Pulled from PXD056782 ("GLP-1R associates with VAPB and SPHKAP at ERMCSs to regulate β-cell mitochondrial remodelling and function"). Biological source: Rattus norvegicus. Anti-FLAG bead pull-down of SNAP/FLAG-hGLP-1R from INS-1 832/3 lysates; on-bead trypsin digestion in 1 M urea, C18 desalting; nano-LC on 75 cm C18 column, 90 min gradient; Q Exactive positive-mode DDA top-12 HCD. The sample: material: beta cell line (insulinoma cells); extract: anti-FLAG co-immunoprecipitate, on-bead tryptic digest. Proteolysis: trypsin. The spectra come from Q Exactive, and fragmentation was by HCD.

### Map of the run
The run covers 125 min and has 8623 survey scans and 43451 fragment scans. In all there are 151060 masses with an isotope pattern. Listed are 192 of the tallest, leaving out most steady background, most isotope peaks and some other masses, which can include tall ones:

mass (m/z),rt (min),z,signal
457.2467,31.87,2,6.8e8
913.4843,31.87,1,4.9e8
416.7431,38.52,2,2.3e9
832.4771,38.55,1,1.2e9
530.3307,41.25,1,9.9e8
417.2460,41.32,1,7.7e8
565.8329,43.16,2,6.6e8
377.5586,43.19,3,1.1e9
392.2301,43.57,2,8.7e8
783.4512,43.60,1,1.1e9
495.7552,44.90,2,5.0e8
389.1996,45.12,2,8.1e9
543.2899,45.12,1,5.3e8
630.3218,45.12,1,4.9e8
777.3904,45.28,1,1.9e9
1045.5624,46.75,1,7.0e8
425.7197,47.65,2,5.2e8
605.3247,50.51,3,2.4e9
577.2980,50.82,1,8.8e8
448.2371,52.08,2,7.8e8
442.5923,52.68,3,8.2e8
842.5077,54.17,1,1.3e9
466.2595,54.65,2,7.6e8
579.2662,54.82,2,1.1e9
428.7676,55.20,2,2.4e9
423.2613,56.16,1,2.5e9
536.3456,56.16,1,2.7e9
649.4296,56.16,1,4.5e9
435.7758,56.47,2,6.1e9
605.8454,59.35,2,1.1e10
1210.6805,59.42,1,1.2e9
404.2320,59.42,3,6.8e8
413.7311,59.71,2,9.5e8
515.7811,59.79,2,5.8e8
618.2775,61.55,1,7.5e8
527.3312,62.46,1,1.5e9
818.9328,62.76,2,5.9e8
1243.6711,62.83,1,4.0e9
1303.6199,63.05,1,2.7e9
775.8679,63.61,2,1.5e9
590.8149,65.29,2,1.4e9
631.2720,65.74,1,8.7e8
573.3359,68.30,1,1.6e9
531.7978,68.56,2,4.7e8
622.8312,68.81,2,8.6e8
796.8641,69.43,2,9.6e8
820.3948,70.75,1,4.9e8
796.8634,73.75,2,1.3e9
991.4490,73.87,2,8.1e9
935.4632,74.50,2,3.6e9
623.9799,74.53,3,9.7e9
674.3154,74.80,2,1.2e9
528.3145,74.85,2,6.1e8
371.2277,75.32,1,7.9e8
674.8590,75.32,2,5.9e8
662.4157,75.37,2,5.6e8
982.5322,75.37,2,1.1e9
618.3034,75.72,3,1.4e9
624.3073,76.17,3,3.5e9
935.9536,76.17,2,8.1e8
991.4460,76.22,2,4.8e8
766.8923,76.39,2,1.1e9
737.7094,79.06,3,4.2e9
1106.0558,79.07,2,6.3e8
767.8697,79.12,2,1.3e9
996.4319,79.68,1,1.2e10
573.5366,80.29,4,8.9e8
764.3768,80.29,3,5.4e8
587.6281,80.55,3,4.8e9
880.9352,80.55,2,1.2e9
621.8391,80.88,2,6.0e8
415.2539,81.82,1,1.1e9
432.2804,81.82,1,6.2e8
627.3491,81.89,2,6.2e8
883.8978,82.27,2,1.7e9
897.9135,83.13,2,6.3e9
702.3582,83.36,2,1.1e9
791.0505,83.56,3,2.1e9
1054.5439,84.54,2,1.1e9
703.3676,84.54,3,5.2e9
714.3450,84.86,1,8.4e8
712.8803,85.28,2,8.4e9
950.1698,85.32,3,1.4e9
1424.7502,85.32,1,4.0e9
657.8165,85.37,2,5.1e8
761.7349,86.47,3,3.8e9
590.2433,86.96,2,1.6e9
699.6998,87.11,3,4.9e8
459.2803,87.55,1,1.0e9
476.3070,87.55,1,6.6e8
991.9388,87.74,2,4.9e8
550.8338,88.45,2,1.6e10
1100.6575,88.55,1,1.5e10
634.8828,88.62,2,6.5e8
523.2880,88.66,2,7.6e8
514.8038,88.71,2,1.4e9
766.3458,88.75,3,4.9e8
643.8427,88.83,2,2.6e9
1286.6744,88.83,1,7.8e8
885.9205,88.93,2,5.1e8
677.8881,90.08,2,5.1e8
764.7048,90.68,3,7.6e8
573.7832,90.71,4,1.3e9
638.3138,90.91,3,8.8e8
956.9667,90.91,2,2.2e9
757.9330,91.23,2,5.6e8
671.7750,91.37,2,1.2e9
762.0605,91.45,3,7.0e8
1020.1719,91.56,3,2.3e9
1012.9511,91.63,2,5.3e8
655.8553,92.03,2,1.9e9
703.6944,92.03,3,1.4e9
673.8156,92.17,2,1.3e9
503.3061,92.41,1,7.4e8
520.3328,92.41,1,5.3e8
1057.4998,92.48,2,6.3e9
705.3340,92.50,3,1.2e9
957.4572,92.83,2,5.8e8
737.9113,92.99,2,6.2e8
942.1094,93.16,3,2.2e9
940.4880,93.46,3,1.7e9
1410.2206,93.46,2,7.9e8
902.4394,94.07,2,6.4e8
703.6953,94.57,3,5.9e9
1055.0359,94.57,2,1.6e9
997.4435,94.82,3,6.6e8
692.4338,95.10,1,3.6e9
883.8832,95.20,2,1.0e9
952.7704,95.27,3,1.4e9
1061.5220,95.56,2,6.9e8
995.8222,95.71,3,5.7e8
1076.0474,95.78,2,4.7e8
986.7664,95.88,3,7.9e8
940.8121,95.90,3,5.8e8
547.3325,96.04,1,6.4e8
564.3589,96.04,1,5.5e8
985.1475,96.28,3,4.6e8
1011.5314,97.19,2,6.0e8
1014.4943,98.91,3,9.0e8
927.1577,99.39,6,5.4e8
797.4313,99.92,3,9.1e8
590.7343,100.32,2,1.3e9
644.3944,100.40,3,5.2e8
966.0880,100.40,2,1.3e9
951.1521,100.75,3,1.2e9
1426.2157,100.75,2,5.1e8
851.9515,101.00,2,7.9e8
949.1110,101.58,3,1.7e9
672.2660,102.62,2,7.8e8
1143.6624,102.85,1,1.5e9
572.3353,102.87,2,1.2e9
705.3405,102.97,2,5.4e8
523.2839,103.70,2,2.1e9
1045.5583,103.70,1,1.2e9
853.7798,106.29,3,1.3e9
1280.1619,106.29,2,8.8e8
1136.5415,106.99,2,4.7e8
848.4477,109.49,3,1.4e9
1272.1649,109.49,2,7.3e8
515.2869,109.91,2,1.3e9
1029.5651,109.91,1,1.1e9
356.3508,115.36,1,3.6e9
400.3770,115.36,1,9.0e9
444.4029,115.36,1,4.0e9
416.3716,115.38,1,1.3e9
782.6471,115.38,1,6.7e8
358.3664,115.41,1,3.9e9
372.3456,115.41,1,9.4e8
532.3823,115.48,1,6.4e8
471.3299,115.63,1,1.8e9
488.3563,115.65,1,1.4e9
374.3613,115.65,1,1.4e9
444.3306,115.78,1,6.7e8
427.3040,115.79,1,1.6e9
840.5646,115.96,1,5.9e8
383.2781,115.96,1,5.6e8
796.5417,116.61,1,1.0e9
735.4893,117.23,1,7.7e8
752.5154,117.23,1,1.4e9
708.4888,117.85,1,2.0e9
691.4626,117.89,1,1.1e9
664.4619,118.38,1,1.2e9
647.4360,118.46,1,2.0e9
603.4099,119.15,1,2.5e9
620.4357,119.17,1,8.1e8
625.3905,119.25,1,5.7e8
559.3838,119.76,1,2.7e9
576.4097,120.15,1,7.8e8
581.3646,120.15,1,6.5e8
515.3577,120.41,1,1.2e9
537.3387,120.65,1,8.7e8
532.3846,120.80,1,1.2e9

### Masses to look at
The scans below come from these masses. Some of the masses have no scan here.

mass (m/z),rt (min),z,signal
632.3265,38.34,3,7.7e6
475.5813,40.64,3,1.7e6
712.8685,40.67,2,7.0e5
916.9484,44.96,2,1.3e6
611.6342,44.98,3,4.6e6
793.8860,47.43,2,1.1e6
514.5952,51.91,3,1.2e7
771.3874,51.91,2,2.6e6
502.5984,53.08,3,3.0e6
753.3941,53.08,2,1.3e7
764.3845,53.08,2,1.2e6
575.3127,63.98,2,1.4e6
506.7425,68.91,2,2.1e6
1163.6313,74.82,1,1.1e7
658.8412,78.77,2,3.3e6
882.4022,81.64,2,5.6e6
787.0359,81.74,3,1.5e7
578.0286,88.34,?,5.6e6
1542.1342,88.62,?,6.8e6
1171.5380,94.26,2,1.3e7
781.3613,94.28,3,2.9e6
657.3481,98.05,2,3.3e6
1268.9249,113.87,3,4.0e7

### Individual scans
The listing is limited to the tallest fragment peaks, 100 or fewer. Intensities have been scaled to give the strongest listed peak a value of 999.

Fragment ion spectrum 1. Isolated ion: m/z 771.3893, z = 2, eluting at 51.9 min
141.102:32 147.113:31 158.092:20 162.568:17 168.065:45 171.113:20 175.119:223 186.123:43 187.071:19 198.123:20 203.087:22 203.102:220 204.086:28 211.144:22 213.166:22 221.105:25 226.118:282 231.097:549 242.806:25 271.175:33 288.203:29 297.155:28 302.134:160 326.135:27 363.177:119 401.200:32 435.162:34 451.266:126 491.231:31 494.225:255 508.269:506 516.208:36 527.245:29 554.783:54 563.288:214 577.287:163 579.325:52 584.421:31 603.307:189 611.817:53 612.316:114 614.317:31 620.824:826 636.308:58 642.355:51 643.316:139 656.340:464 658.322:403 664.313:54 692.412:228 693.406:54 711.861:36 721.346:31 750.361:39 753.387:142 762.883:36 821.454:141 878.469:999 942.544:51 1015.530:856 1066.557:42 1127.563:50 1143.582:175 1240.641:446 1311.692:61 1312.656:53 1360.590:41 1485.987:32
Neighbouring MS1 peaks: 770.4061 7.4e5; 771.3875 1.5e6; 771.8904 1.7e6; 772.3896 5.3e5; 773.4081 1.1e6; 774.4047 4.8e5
Assignments: y1 +R 175.119, y2 +L 288.203, y3 +Y 451.266, y4 +Q 579.325, y5 +L 692.412, y6 +E 821.454, y7 +G 878.469, y8 +H 1015.530, y8^2 508.269, y9 +Q 1143.582, y10 +P 1240.641, y10^2 620.824, y11^2 +A 656.340, b2 +TE 231.097, b3 +A 302.134, b5 +PQ 527.245, y1-NH3 158.092, y2-NH3 271.175, y9-H2O^2 563.288, y10-H2O^2 611.817, y10-NH3^2 612.316, y12-H2O^2 711.861, a2 203.102, int GE 187.071, int PQ-CO 198.123, int PQ 226.118, int APQ 297.155, int PQH 363.177
Candidate: TEAPQHGELQYLR - 99%

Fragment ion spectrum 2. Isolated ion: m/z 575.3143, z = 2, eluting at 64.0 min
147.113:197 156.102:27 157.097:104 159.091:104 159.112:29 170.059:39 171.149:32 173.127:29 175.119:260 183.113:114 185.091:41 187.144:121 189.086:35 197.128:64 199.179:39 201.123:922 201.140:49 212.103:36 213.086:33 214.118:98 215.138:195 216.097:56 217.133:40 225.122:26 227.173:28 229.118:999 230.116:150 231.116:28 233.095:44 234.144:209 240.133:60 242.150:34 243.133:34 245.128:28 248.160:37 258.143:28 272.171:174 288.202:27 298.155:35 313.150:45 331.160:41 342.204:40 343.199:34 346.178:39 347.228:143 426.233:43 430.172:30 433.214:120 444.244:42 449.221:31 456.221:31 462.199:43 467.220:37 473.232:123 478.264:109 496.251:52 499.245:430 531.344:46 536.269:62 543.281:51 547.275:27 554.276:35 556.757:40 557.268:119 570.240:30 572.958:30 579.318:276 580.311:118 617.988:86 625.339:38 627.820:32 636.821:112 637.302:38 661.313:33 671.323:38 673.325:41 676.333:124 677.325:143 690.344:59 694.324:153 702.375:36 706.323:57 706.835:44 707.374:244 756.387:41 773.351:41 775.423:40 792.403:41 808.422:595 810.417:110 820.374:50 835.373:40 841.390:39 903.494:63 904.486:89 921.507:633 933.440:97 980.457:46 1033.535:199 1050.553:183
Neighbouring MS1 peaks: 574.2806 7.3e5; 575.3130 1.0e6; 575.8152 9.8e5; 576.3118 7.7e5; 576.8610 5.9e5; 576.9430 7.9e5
Assignments: y1 +K 147.113, y2 +S 234.144, y3 +L 347.228, y4 +M 478.264, y5 +T 579.318, y6 +Q 707.374, y7 +T 808.422, y8 +L 921.507, y9 +E 1050.553, b2 +VE 229.118, b3 +L 342.204, y6-NH3 690.344, y8-H2O 903.494, y8-NH3 904.486, b5-NH3 554.276, a2 201.123, int LT-CO 187.144, int LT-H2O 197.128, int LT 215.138, int EL-H2O 225.122, int TM 233.095, int EL 243.133, int TQT-H2O 313.150, int TQT 331.160, int LTQ 343.199, int TML 346.178, int TMLS 433.214, int LTQT 444.244, int TQTM 462.199
Candidate: VELTQTMLSK - 99%

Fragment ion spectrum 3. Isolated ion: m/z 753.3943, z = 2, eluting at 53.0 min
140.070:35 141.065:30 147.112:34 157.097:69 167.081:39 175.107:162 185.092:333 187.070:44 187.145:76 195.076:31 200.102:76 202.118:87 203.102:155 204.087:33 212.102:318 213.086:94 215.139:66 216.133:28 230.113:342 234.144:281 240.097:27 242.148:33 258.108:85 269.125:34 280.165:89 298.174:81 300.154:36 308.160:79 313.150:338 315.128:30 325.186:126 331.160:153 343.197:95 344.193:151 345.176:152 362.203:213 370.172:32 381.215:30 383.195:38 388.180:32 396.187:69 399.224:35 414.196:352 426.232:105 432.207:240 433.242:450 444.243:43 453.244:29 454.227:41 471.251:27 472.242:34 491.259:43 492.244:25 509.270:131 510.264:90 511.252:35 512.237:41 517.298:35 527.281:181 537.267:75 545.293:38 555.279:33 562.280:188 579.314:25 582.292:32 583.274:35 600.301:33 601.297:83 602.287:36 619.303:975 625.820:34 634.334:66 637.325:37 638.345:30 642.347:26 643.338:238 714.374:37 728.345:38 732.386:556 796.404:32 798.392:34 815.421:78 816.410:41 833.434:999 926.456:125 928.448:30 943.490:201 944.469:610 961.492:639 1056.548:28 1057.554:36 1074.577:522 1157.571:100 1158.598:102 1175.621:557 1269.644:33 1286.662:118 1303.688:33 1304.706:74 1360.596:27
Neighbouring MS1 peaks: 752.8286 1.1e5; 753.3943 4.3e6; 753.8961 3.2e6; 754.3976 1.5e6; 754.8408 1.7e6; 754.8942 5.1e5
Assignments: y1 +K 147.112, y2 +S 234.144, y3 +Q 362.203, y4 +A 433.242, y5 +E 562.280, y6 +G 619.303, y7 +L 732.386, y8 +T 833.434, y9 +Q 961.492, y10 +L 1074.577, y11 +T 1175.621, y12 +Q 1303.688, b2 +TT 203.102, b3 +Q 331.160, b4 +T 432.207, b5 +L 545.293, y2-H2O 216.133, y3-H2O 344.193, y3-NH3 345.176, y6-H2O 601.297, y7-H2O 714.374, y8-H2O 815.421, y8-NH3 816.410, y9-H2O 943.490, y9-NH3 944.469, y9-H2O^2 472.242, y10-NH3 1057.554, y11-NH3 1158.598, y11-H2O^2 579.314, y12-NH3 1286.662, y12-H2O^2 643.338, b2-H2O 185.092, b3-H2O 313.150, b4-H2O 414.196, b5-H2O 527.281, a2 175.107, a5 517.298, int GE 187.070, int TL-CO 187.145, int AQ 200.102, int TQ-CO 202.118, int TQ-H2O 212.102, int TL 215.139, int TQ 230.113, int GEA-H2O 240.097, int LQ 242.148, int GEA 258.108, int LGE 300.154, int QTL-H2O 325.186, int QTL 343.197, int TQTL 444.243
Candidate: TTQTLQTLGEAQSK - 99%

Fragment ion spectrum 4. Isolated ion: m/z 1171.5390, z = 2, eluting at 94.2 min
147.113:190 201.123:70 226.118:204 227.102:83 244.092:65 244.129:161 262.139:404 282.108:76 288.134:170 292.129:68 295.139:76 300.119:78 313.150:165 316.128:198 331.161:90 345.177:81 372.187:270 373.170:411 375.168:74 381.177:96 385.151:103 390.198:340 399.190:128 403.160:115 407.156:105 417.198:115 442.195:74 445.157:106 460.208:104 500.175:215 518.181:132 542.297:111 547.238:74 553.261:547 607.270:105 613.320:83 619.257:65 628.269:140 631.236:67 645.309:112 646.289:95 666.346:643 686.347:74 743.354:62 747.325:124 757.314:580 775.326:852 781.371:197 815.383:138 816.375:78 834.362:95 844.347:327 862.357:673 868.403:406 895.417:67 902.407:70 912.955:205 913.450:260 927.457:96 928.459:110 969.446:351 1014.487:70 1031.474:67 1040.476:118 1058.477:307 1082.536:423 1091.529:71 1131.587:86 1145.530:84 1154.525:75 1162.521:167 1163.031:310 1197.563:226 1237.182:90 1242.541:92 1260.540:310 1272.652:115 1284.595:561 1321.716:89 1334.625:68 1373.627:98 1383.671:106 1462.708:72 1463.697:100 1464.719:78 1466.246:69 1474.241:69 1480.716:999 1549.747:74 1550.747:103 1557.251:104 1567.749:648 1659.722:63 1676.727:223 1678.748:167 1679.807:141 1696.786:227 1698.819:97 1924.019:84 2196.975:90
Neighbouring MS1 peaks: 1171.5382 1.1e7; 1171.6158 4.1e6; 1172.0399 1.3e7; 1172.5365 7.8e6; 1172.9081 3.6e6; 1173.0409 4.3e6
Assignments: y1 +K 147.113, y2 +D 262.139, y3 +Q 390.198, y4 +Y 553.261, y5 +L 666.346, y6 +D 781.371, y7 +S 868.403, y8 +T 969.446, y9 +L 1082.536, y10 +D 1197.563, y11 +S 1284.595, y12 +V 1383.671, y13 +P 1480.716, y14 +S 1567.749, y15 +E 1696.786, y16^2 +K 912.955, b3 +(pyro)-QGF 316.128, b4 +S 403.160, b6 +DK 646.289, b7 +E 775.326, b8 +S 862.357, b10 +PV 1058.477, b12 +SD 1260.540, b13 +L 1373.627, b16 +TSD 1676.727, b17^2 +L 895.417, y2-H2O 244.129, y3-H2O 372.187, y3-NH3 373.170, y13-H2O 1462.708, y13-NH3 1463.697, y14-H2O 1549.747, b4-H2O 385.151, b5-H2O 500.175, b6-H2O 628.269, b7-H2O 757.314, b8-H2O 844.347, b10-H2O 1040.476, a3 288.134, a4 375.168, a7 747.325, a8 834.362, precursor-H2O^2 1162.521, precursor-NH3^2 1163.031, int QD 244.092, int YQ 292.129, int SDK-H2O 313.150, int SDK 331.161, int KES 345.177, int PVSD 399.190, int YQD 407.156, int SDLT 417.198, int PVSDLT 613.320, y16^2 iso1 913.450, y14-H2O iso1 1550.747
Candidate: (pyro)-QGFSDKESPVSDLTSDLYQDK - 99%

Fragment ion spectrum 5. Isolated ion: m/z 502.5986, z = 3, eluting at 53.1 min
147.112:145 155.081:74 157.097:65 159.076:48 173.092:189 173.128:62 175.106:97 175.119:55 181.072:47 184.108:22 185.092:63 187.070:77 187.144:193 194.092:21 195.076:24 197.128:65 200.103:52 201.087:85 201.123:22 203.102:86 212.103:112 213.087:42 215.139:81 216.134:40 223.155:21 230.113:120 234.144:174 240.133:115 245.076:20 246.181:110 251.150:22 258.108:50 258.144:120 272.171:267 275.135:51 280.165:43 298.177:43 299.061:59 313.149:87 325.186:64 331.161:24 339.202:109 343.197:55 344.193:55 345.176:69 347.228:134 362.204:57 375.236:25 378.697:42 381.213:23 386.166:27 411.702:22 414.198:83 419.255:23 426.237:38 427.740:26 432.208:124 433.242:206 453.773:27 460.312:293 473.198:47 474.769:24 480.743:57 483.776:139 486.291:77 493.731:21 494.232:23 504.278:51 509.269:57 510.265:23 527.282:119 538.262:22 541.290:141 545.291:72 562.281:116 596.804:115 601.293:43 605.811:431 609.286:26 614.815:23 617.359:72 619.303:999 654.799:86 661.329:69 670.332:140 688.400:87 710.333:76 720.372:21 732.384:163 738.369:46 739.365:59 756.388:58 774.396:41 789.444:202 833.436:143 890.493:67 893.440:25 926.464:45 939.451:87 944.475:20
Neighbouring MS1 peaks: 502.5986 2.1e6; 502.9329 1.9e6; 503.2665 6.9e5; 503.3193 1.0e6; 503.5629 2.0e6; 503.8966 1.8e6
The same neutral mass as scan 3, in a different charge state and at about the same time. Recurring here: that scan's y1, y2, y3, y4, y5, y6, y7 and y8.
Assignments: y1 +K 147.112, y2 +S 234.144, y3 +Q 362.204, y4 +A 433.242, y5 +E 562.281, y6 +G 619.303, y7 +L 732.384, y8 +T 833.436, b2 +TT 203.102, b3 +Q 331.161, b4 +T 432.208, b5 +L 545.291, b7 +QT 774.396, y2-H2O 216.134, y3-H2O 344.193, y3-NH3 345.176, y3-NH3^2 173.092, y6-H2O 601.293, y9-NH3 944.475, b2-H2O 185.092, b3-H2O 313.149, b4-H2O 414.198, b5-H2O 527.282, b7-H2O 756.388, a2 175.106, int GEA 258.108, int QTL-H2O 325.186, int QTL 343.197, int GEAQ 386.166
Candidate: TTQTLQTLGEAQSK - 99%

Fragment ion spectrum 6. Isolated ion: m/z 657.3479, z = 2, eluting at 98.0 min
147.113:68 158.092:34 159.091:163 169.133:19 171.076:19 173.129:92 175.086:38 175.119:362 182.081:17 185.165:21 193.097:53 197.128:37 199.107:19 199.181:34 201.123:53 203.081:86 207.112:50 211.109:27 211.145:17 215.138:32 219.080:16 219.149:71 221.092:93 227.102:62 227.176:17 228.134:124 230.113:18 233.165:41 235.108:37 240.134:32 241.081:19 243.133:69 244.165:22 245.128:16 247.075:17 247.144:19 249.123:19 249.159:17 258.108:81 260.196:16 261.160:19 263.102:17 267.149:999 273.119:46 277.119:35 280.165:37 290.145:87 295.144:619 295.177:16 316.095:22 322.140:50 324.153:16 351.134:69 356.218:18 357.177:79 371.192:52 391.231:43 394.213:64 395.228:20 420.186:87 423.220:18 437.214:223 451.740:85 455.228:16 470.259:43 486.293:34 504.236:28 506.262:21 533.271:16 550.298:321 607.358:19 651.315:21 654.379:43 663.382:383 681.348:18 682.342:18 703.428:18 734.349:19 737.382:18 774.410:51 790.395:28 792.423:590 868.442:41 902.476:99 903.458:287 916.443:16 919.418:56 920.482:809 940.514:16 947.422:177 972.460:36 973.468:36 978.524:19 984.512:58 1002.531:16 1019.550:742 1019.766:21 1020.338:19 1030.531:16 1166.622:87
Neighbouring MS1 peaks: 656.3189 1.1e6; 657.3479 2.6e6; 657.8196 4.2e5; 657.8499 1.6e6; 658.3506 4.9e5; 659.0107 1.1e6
Assignments: y1 +R 175.119, y2 +D 290.145, y3 +F 437.214, y4 +I 550.298, y5 +I 663.382, y6 +E 792.423, y7 +Q 920.482, y8 +V 1019.550, y9 +F 1166.622, b2 +FF 295.144, b3 +V 394.213, b5 +QE 651.315, y1-NH3 158.092, y2-NH3 273.119, y3-NH3 420.186, y4-NH3 533.271, y6-H2O 774.410, y7-H2O 902.476, y7-NH3 903.458, y7-H2O^2 451.740, y8-NH3 1002.531, a2 267.149, int II-CO 199.181, int EI-CO 215.138, int FV-CO 219.149, int II 227.176, int VQ 228.134, int QE-CO 230.113, int IF-CO 233.165, int FD-CO 235.108, int EI 243.133, int FV 247.144, int QE 258.108, int IF 261.160, int FD 263.102, int EII 356.218, int VQE 357.177, int QEI 371.192, int VQEI 470.259
Candidate: FFVQEIIFDR - 99%

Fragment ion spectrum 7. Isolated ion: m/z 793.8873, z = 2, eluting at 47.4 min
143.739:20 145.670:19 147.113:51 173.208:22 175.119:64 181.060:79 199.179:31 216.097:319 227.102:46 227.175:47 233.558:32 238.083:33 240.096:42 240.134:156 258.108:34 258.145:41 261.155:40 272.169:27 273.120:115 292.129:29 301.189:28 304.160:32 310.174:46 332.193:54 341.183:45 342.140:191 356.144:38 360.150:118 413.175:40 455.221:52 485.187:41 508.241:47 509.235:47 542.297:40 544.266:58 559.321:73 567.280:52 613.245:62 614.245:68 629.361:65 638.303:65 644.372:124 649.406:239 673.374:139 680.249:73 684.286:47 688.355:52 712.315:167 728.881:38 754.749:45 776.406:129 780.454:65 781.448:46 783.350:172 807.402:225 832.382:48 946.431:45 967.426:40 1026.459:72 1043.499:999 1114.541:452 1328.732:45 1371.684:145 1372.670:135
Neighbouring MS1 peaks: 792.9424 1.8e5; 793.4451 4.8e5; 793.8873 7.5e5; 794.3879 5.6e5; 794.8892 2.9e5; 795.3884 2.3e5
Assignments: y1 +K 147.113, y2 +N 261.155, y3 +A 332.193, y5 +QV 559.321, y6 +E 688.355, y8 +EE 946.431, y9 +P 1043.499, y10 +A 1114.541, y13 +GSI 1371.684, b2 +SQ 216.097, b3 +G 273.120, b4 +S 360.150, b6 +IA 544.266, y5-NH3 542.297, y9-NH3 1026.459, b4-H2O 342.140, b5-H2O 455.221, int PE 227.102, int EQ-H2O 240.096, int GSI-H2O 240.134, int EQ 258.108, int GSI 258.145, int PEE 356.144, int PEEE 485.187, int PEEEQ 613.245, int PEEEQV 712.315
Candidate: SQGSIAPEEEQVANK - 99%

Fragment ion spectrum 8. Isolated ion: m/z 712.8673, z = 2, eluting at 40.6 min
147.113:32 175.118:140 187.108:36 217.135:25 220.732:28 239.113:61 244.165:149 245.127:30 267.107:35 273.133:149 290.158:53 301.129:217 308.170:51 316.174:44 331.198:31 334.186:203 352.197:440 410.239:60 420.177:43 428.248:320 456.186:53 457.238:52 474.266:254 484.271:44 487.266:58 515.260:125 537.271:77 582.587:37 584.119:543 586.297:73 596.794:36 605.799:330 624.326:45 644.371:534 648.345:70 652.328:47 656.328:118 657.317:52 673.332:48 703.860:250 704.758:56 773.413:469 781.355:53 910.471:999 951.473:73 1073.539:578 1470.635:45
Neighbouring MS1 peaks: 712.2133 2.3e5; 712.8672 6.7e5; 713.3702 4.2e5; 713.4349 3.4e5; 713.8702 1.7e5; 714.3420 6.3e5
Assignments: y1 +R 175.118, y4 +PTT 474.266, y6 +GL 644.371, y7 +E 773.413, y8 +H 910.471, y9 +Y 1073.539, y9^2 537.271, y10^2 +H 605.799, y11^2 +T 656.328, b3 +LTH 352.197, b4 +Y 515.260, b6 +HE 781.355, b8 +GL 951.473, y4-NH3 457.238, y10-H2O^2 596.794, b3-H2O 334.186, a4 487.266, precursor-H2O^2 703.860, int TH 239.113, int HE 267.107, int HY-CO 273.133, int HY 301.129
Candidate: LTHYHEGLPTTR - 99%

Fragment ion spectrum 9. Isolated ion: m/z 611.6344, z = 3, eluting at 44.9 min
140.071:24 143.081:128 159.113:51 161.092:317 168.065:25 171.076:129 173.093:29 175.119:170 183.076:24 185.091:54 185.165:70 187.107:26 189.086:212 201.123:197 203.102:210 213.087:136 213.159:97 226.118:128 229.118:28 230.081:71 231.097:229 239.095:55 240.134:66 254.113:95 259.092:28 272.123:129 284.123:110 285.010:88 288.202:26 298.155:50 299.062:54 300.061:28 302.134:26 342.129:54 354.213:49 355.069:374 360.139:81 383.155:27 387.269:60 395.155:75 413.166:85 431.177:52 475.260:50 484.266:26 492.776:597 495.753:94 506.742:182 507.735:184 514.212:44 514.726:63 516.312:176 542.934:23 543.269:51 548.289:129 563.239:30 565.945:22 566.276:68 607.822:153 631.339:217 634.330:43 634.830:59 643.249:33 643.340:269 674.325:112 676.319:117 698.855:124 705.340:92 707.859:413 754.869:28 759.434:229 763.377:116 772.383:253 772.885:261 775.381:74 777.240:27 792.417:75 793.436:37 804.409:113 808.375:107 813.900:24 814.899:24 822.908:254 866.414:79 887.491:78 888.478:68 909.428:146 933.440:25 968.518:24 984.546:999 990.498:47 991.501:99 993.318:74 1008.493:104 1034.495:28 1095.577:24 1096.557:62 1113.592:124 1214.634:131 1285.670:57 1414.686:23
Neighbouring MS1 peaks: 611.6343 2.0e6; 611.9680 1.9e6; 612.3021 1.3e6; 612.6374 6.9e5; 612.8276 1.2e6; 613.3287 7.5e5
Assignments: y1 +R 175.119, y2 +L 288.202, y3 +V 387.269, y4 +E 516.312, y5 +D 631.339, y6 +K 759.434, y7 +Q 887.491, y8 +P 984.546, y8^2 492.776, y9 +E 1113.592, y10 +T 1214.634, y10^2 607.822, y11 +A 1285.670, y11^2 643.340, y12^2 +E 707.859, y13^2 +E 772.383, y14^2 +T 822.908, y15^2 +S 866.414, b2 +TS 189.086, y8-NH3^2 484.266, y9-H2O 1095.577, y9-NH3 1096.557, y9-H2O^2 548.289, y11-H2O^2 634.330, y11-NH3^2 634.830, y12-H2O^2 698.855, y13-H2O^2 763.377, y14-H2O^2 813.900, b2-H2O 171.076, b3-H2O 272.123, a2 161.092, int AT 173.093, int VL-CO 185.165, int EV-CO 201.123, int TE-CO 203.102, int TE-H2O 213.087, int VL 213.159, int PQ 226.118, int EV 229.118, int TE 231.097, int EE 259.092, int EAT-H2O 284.123, int EAT 302.134, int TEE-H2O 342.129, int PQK 354.213, int TEE 360.139, int TEEA 431.177, y13^2 iso1 772.885
Candidate: TSTEEATEPQKDEVLR - 99%

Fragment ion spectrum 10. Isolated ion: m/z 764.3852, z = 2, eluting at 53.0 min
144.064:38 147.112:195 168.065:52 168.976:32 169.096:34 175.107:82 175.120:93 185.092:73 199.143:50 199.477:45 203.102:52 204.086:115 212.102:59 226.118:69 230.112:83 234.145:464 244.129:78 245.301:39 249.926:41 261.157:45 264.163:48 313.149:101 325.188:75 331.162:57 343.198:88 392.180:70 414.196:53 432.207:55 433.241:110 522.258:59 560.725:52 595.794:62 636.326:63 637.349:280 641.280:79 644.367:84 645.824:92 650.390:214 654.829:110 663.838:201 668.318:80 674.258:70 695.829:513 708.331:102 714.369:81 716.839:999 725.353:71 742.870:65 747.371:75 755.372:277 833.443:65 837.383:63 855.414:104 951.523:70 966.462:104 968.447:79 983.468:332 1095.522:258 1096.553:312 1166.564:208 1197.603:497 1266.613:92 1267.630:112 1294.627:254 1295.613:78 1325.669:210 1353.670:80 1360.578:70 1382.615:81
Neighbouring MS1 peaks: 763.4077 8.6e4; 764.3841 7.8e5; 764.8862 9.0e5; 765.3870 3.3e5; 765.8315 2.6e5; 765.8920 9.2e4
Compared with scan 3, this peptide measures about 21.98 Da heavier. Shared peaks include scan 3's b2, b3, b4, y1, y2 and y4. Shifted by that mass: that scan's y6 to 641.280, y8 to 855.414, y9 to 983.468, y10 to 1096.553, y11 to 1197.603.
Assignments: y1 +K 147.112, y2 +S 234.145, y4 +AQ 433.241, y6 +GE(na) 641.280, y8 +TL 855.414, y9 +Q 983.468, y10 +L 1096.553, y11 +T 1197.603, y12 +Q 1325.669, b2 +TT 203.102, b3 +Q 331.162, b4 +T 432.207, b10 1095.522, b11 +A 1166.564, b12 +Q 1294.627, y9-NH3 966.462, y12-NH3^2 654.829, b2-H2O 185.092, b3-H2O 313.149, b4-H2O 414.196, a2 175.107, precursor-H2O^2 755.372, int TQ-H2O 212.102, int TQ 230.112, int QTL-H2O 325.188, int QTL 343.198
Candidate: TTQTLQTLGEAQSK plus a sodium ion in place of a proton (+21.982 Da), site not determined - 90%

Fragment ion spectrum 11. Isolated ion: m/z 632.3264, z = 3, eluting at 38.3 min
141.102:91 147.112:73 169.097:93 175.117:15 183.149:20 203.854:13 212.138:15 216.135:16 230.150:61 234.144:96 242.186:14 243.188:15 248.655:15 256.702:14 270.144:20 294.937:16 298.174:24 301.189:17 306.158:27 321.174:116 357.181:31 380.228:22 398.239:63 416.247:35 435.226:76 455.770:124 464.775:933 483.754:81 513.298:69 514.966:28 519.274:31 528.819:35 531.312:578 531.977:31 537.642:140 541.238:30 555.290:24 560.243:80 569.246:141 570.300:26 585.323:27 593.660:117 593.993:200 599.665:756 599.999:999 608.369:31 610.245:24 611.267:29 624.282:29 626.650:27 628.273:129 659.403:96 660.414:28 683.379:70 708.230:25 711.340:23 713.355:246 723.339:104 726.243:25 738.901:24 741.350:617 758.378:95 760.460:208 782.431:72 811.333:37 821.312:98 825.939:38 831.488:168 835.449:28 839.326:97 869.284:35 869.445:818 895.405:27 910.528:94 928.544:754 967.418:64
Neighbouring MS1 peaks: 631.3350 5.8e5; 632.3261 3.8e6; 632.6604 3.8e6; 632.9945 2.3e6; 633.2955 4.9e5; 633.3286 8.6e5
Assignments: y1 +K 147.112, y2 +S 234.144, y3 +S 321.174, y5 +PL 531.312, y6 +K 659.403, y7 +T 760.460, y8 +A 831.488, y8^2 416.247, y9 +P 928.544, y9^2 464.775, y10^2 +K 528.819, y15^3 570.300, b6 726.243, b7 +L 839.326, b8 +K 967.418, y2-H2O 216.135, y5-H2O 513.298, y9-H2O 910.528, y9-H2O^2 455.770, b5-H3PO4 541.238, b6-H3PO4 628.273, b6-H2O 708.230, b7-H3PO4 741.350, b7-H2O 821.312, b8-H3PO4 869.445, b8-H3PO4^2 435.226, b9-H3PO4^2 483.754, b10-H3PO4^2 519.274, b14-H3PO4^2 738.901, b15-H3PO4^2 782.431, b16-H3PO4^2 825.939, a7 811.333, precursor-H3PO4^3 599.665, precursor-NH3^3 626.650, int PA-CO 141.102, int PA 169.097, int TK-H2O 212.138, int TK 230.150, int LK 242.186, int PAT 270.144, int PLS 298.174, int ATK 301.189, int KPAT 398.239, precursor-H3PO4^3 iso1 599.999
Candidate: ADS(ph)RESLKPATKPLSSK - 80%

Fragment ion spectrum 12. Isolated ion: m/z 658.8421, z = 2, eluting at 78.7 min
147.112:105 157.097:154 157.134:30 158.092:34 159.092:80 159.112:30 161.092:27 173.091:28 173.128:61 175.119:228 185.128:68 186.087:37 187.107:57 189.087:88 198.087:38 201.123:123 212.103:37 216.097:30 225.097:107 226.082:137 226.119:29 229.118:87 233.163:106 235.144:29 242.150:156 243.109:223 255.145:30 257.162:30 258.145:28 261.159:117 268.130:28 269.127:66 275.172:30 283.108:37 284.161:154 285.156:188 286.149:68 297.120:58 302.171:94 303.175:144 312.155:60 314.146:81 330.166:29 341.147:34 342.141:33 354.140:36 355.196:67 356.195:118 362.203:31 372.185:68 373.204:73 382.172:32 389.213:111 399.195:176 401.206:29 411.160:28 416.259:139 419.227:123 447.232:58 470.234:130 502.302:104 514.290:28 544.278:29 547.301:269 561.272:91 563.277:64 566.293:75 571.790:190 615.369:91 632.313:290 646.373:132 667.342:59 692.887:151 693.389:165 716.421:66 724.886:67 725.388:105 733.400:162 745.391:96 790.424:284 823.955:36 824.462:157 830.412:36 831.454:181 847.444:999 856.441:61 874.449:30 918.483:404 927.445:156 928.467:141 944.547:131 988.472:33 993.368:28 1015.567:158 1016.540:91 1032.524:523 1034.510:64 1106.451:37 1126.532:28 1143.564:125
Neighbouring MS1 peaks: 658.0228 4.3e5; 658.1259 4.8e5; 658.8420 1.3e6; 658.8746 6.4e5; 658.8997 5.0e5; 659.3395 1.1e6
Assignments: y1 +R 175.119, y2 +Q 303.175, y3 +I 416.259, y4 +M 547.301, y5 +V 646.373, y6 +S 733.400, y7 +G 790.424, y8 +G 847.444, y9 +A 918.483, y10 +N 1032.524, b1 +(carb)-I 157.097, b2 +Q 285.156, b3 +N 399.195, b4 +A 470.234, y1-NH3 158.092, y2-NH3 286.149, y8-NH3 830.412, y11-NH3 1143.564, y11-H2O^2 571.790, b2-NH3 268.130, b3-NH3 382.172, a2 257.162, int SV-CO 159.112, int NA 186.087, int SV 187.107, int IQ 242.150, int QN 243.109, int QNA 314.146
Candidate: (carb)-IQNAGGSVMIQR - 90%

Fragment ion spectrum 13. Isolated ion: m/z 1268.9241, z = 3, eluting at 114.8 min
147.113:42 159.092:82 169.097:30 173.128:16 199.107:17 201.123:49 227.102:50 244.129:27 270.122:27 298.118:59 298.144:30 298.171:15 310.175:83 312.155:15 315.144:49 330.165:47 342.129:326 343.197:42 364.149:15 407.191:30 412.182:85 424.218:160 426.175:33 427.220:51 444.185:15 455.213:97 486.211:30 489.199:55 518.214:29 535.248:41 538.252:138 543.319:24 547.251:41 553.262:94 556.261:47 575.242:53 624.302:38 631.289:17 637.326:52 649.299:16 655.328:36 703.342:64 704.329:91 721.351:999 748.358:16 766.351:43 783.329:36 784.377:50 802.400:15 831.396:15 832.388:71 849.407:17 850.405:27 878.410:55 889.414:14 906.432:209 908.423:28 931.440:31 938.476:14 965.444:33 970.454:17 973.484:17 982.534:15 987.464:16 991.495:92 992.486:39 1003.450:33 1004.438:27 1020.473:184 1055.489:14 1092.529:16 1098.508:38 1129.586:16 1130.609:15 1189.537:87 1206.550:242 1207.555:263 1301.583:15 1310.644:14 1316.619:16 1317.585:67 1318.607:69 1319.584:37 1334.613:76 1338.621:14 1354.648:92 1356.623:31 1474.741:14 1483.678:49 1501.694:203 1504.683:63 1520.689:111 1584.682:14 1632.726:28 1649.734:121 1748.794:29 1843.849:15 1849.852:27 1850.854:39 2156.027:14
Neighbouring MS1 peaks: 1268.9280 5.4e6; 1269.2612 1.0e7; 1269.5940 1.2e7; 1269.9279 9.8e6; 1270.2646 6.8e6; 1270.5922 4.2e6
Assignments: y1 +K 147.113, y2 +Y 310.175, y3 +N 424.218, y4 +E 553.262, y5 +A 624.302, y6 +P 721.351, y7 +Q 849.407, y8 +G 906.432, y9 +N 1020.473, y10 +W 1206.550, y11 +Q 1334.613, y12 +W 1520.689, y13 +E 1649.734, y14 +V 1748.794, y15 +T 1849.852, b2 +DK 244.129, b3 +V 343.197, b5 +SL 543.319, b8 +TCM 878.410, b9 +I 991.495, b10 +T 1092.529, b11 +D 1207.555, b12 +F 1354.648, b13 +F 1501.694, b19 2156.027, y3-NH3 407.191, y4-H2O 535.248, y6-H2O 703.342, y6-NH3 704.329, y7-H2O 831.396, y7-NH3 832.388, y8-NH3 889.414, y9-NH3 1003.450, y11-NH3 1317.585, b2-NH3 227.102, b9-H2O 973.484, b13-H2O 1483.678, int PA 169.097, int SL-CO 173.128, int SL 201.123, int ITD-H2O 312.155, int WQ 315.144, int ITD 330.165, int PED 342.129, int TDF 364.149, int PAEN 412.182, int EWQ-H2O 426.175, int EWQ 444.185, int PEDI 455.213, int QWNG 486.211, int FPED 489.199, int PEDIT 556.261, int PAENY 575.242, int PEDITV 655.328, imm W 159.092, y15 iso1 1850.854
Candidate: DKVSLTCMITDFFPEDITVEWQWNGQPAENYK - 99%

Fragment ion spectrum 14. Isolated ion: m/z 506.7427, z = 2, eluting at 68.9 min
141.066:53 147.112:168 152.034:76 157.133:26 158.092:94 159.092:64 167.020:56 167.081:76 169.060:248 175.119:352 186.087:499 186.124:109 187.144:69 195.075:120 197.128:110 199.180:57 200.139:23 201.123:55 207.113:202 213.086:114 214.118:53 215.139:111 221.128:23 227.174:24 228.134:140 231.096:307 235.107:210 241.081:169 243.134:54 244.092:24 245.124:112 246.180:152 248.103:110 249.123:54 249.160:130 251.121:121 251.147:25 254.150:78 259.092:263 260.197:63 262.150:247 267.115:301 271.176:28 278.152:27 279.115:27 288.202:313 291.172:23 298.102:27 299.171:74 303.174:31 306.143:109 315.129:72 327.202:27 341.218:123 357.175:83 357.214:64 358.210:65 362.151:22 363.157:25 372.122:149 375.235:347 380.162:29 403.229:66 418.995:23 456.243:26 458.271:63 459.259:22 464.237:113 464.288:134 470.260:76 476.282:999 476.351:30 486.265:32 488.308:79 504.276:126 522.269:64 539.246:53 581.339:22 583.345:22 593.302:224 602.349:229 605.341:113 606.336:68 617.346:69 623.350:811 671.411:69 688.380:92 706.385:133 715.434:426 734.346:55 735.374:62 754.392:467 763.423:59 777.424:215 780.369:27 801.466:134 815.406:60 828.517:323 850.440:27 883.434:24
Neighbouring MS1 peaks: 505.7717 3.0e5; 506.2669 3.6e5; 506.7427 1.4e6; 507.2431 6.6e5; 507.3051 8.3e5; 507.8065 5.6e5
Assignments: y1 +R 175.119, y2 +S 262.150, y3 +L 375.235, y4 +T 476.282, y5 +F 623.350, y6 +M 754.392, y7 +E 883.434, b2 +EE 259.092, y1-NH3 158.092, y2-NH3 245.124, y3-NH3 358.210, y4-H2O 458.271, y4-NH3 459.259, y5-H2O 605.341, y5-H2O^2 303.174, b2-H2O 241.081, b3-H2O 372.122, a2 231.096, int MFT-H2O 362.151, int MFT 380.162
Candidate: EEMFTLSR - 99%
Another precursor seems to contribute: GQILNLEVK (2+, m/z 507.30): y1 147.112, b2 186.087, y2 246.180, b3 299.171, y4 488.308, y5 602.349, y6 715.434, y7 828.517

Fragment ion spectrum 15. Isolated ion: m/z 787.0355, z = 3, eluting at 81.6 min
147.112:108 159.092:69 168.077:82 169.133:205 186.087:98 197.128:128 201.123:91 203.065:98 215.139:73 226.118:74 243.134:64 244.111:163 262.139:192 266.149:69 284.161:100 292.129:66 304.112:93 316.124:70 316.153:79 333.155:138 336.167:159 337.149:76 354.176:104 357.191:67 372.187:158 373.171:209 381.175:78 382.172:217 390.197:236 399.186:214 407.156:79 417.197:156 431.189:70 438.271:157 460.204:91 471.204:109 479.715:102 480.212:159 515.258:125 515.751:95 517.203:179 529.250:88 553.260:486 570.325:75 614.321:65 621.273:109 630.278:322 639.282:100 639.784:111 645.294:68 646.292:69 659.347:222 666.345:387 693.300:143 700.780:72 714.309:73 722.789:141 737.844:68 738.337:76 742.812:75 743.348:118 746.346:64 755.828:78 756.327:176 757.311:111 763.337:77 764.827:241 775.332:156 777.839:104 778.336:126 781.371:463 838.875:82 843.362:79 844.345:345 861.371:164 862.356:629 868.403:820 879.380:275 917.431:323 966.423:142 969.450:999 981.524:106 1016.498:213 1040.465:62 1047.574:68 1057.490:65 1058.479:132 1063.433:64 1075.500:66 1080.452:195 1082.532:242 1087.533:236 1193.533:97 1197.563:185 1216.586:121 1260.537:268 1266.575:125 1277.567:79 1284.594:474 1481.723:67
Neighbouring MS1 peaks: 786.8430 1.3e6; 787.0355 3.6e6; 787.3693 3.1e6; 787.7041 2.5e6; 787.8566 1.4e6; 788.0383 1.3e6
Compared with scan 4, this peptide measures about 17.02 Da heavier. Recurring here: scan 4's y4, y5, y6, y7, y8, y9, y10 and y11. Moved by the same mass: scan 4's b3 to 333.155, b8 to 879.380, b10 to 1075.500, b12 to 1277.567.
Assignments: y1 +K 147.112, y2 +D 262.139, y3 +Q 390.197, y4 +Y 553.260, y5 +L 666.345, y6 +D 781.371, y7 +S 868.403, y8 +T 969.450, y9 +L 1082.532, y10 +D 1197.563, y11 +S 1284.594, b2 +QG 186.087, b3 +F 333.155, b8 879.380, b10 +PV 1075.500, b12 +SD 1277.567, b12^2 639.282, b14^2 +LT 746.346, y3-H2O 372.187, y3-NH3 373.171, y11-H2O 1266.575, b2-H2O 168.077, b5-H2O 517.203, b6-H2O 645.294, b8-H2O 861.371, b8-NH3 862.356, b8-H2O^2 431.189, b9-H2O^2 479.715, b9-NH3^2 480.212, b10-H2O 1057.490, b10-NH3 1058.479, b10-H2O^2 529.250, b12-NH3 1260.537, b12-H2O^2 630.278, int PV-CO 169.133, int PV 197.128, int SD 203.065, int LT 215.139, int SPV-H2O 266.149, int SPV 284.161, int YQ 292.129, int TSD 304.112, int PVSD 399.186, int YQD 407.156, int SDLT 417.197, int SDKE 460.204, b12^2 iso1 639.784
Candidate: QGFSDKESPVSDLTSDLYQDK - 99%

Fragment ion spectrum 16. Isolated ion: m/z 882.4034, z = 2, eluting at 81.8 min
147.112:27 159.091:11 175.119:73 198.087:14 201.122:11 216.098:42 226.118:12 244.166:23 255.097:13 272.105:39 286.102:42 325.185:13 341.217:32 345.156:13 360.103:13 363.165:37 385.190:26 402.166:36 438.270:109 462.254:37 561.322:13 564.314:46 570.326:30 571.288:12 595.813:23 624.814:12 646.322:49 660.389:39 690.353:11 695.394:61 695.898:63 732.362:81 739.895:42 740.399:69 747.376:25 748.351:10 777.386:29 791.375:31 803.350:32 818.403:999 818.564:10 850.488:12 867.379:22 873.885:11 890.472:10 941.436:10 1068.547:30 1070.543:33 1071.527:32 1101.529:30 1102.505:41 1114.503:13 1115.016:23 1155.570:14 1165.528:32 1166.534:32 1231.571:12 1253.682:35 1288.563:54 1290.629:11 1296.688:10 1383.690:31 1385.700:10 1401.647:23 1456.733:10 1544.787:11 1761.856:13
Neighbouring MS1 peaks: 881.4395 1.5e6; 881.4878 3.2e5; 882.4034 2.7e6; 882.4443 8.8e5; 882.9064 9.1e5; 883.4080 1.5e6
Assignments: y1 +K 147.112, y6 803.350, y9 +AEV 1102.505, y11 +GE 1288.563, y12 +L 1401.647, b2 +NT 216.098, b3 +F 363.165, b2-H2O 198.087, b3-H2O 345.156, precursor-NH3^2 873.885, imm W 159.091
Candidate: NTFLGEAEVHMDSWK - 90%

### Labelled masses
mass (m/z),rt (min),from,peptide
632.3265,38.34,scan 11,ADS(ph)RESLKPATKPLSSK (uncertain)
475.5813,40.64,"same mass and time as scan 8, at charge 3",LTHYHEGLPTTR
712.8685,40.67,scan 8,LTHYHEGLPTTR
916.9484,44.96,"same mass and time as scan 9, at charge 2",TSTEEATEPQKDEVLR
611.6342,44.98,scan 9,TSTEEATEPQKDEVLR
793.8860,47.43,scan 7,SQGSIAPEEEQVANK
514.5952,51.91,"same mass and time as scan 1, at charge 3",TEAPQHGELQYLR
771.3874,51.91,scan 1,TEAPQHGELQYLR
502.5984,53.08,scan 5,TTQTLQTLGEAQSK
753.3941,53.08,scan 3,TTQTLQTLGEAQSK
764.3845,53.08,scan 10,TTQTLQTLGEAQSK with a sodium ion in place of a proton (+21.982 Da) (unlocalised)
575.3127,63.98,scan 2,VELTQTMLSK
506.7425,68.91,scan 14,EEMFTLSR
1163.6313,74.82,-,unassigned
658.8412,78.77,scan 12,(carb)-IQNAGGSVMIQR
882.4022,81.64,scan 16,NTFLGEAEVHMDSWK
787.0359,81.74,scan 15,QGFSDKESPVSDLTSDLYQDK
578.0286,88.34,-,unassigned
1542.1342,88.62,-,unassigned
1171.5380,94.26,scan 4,(pyro)-QGFSDKESPVSDLTSDLYQDK
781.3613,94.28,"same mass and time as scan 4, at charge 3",(pyro)-QGFSDKESPVSDLTSDLYQDK
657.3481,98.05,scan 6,FFVQEIIFDR
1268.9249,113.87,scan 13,DKVSLTCMITDFFPEDITVEWQWNGQPAENYK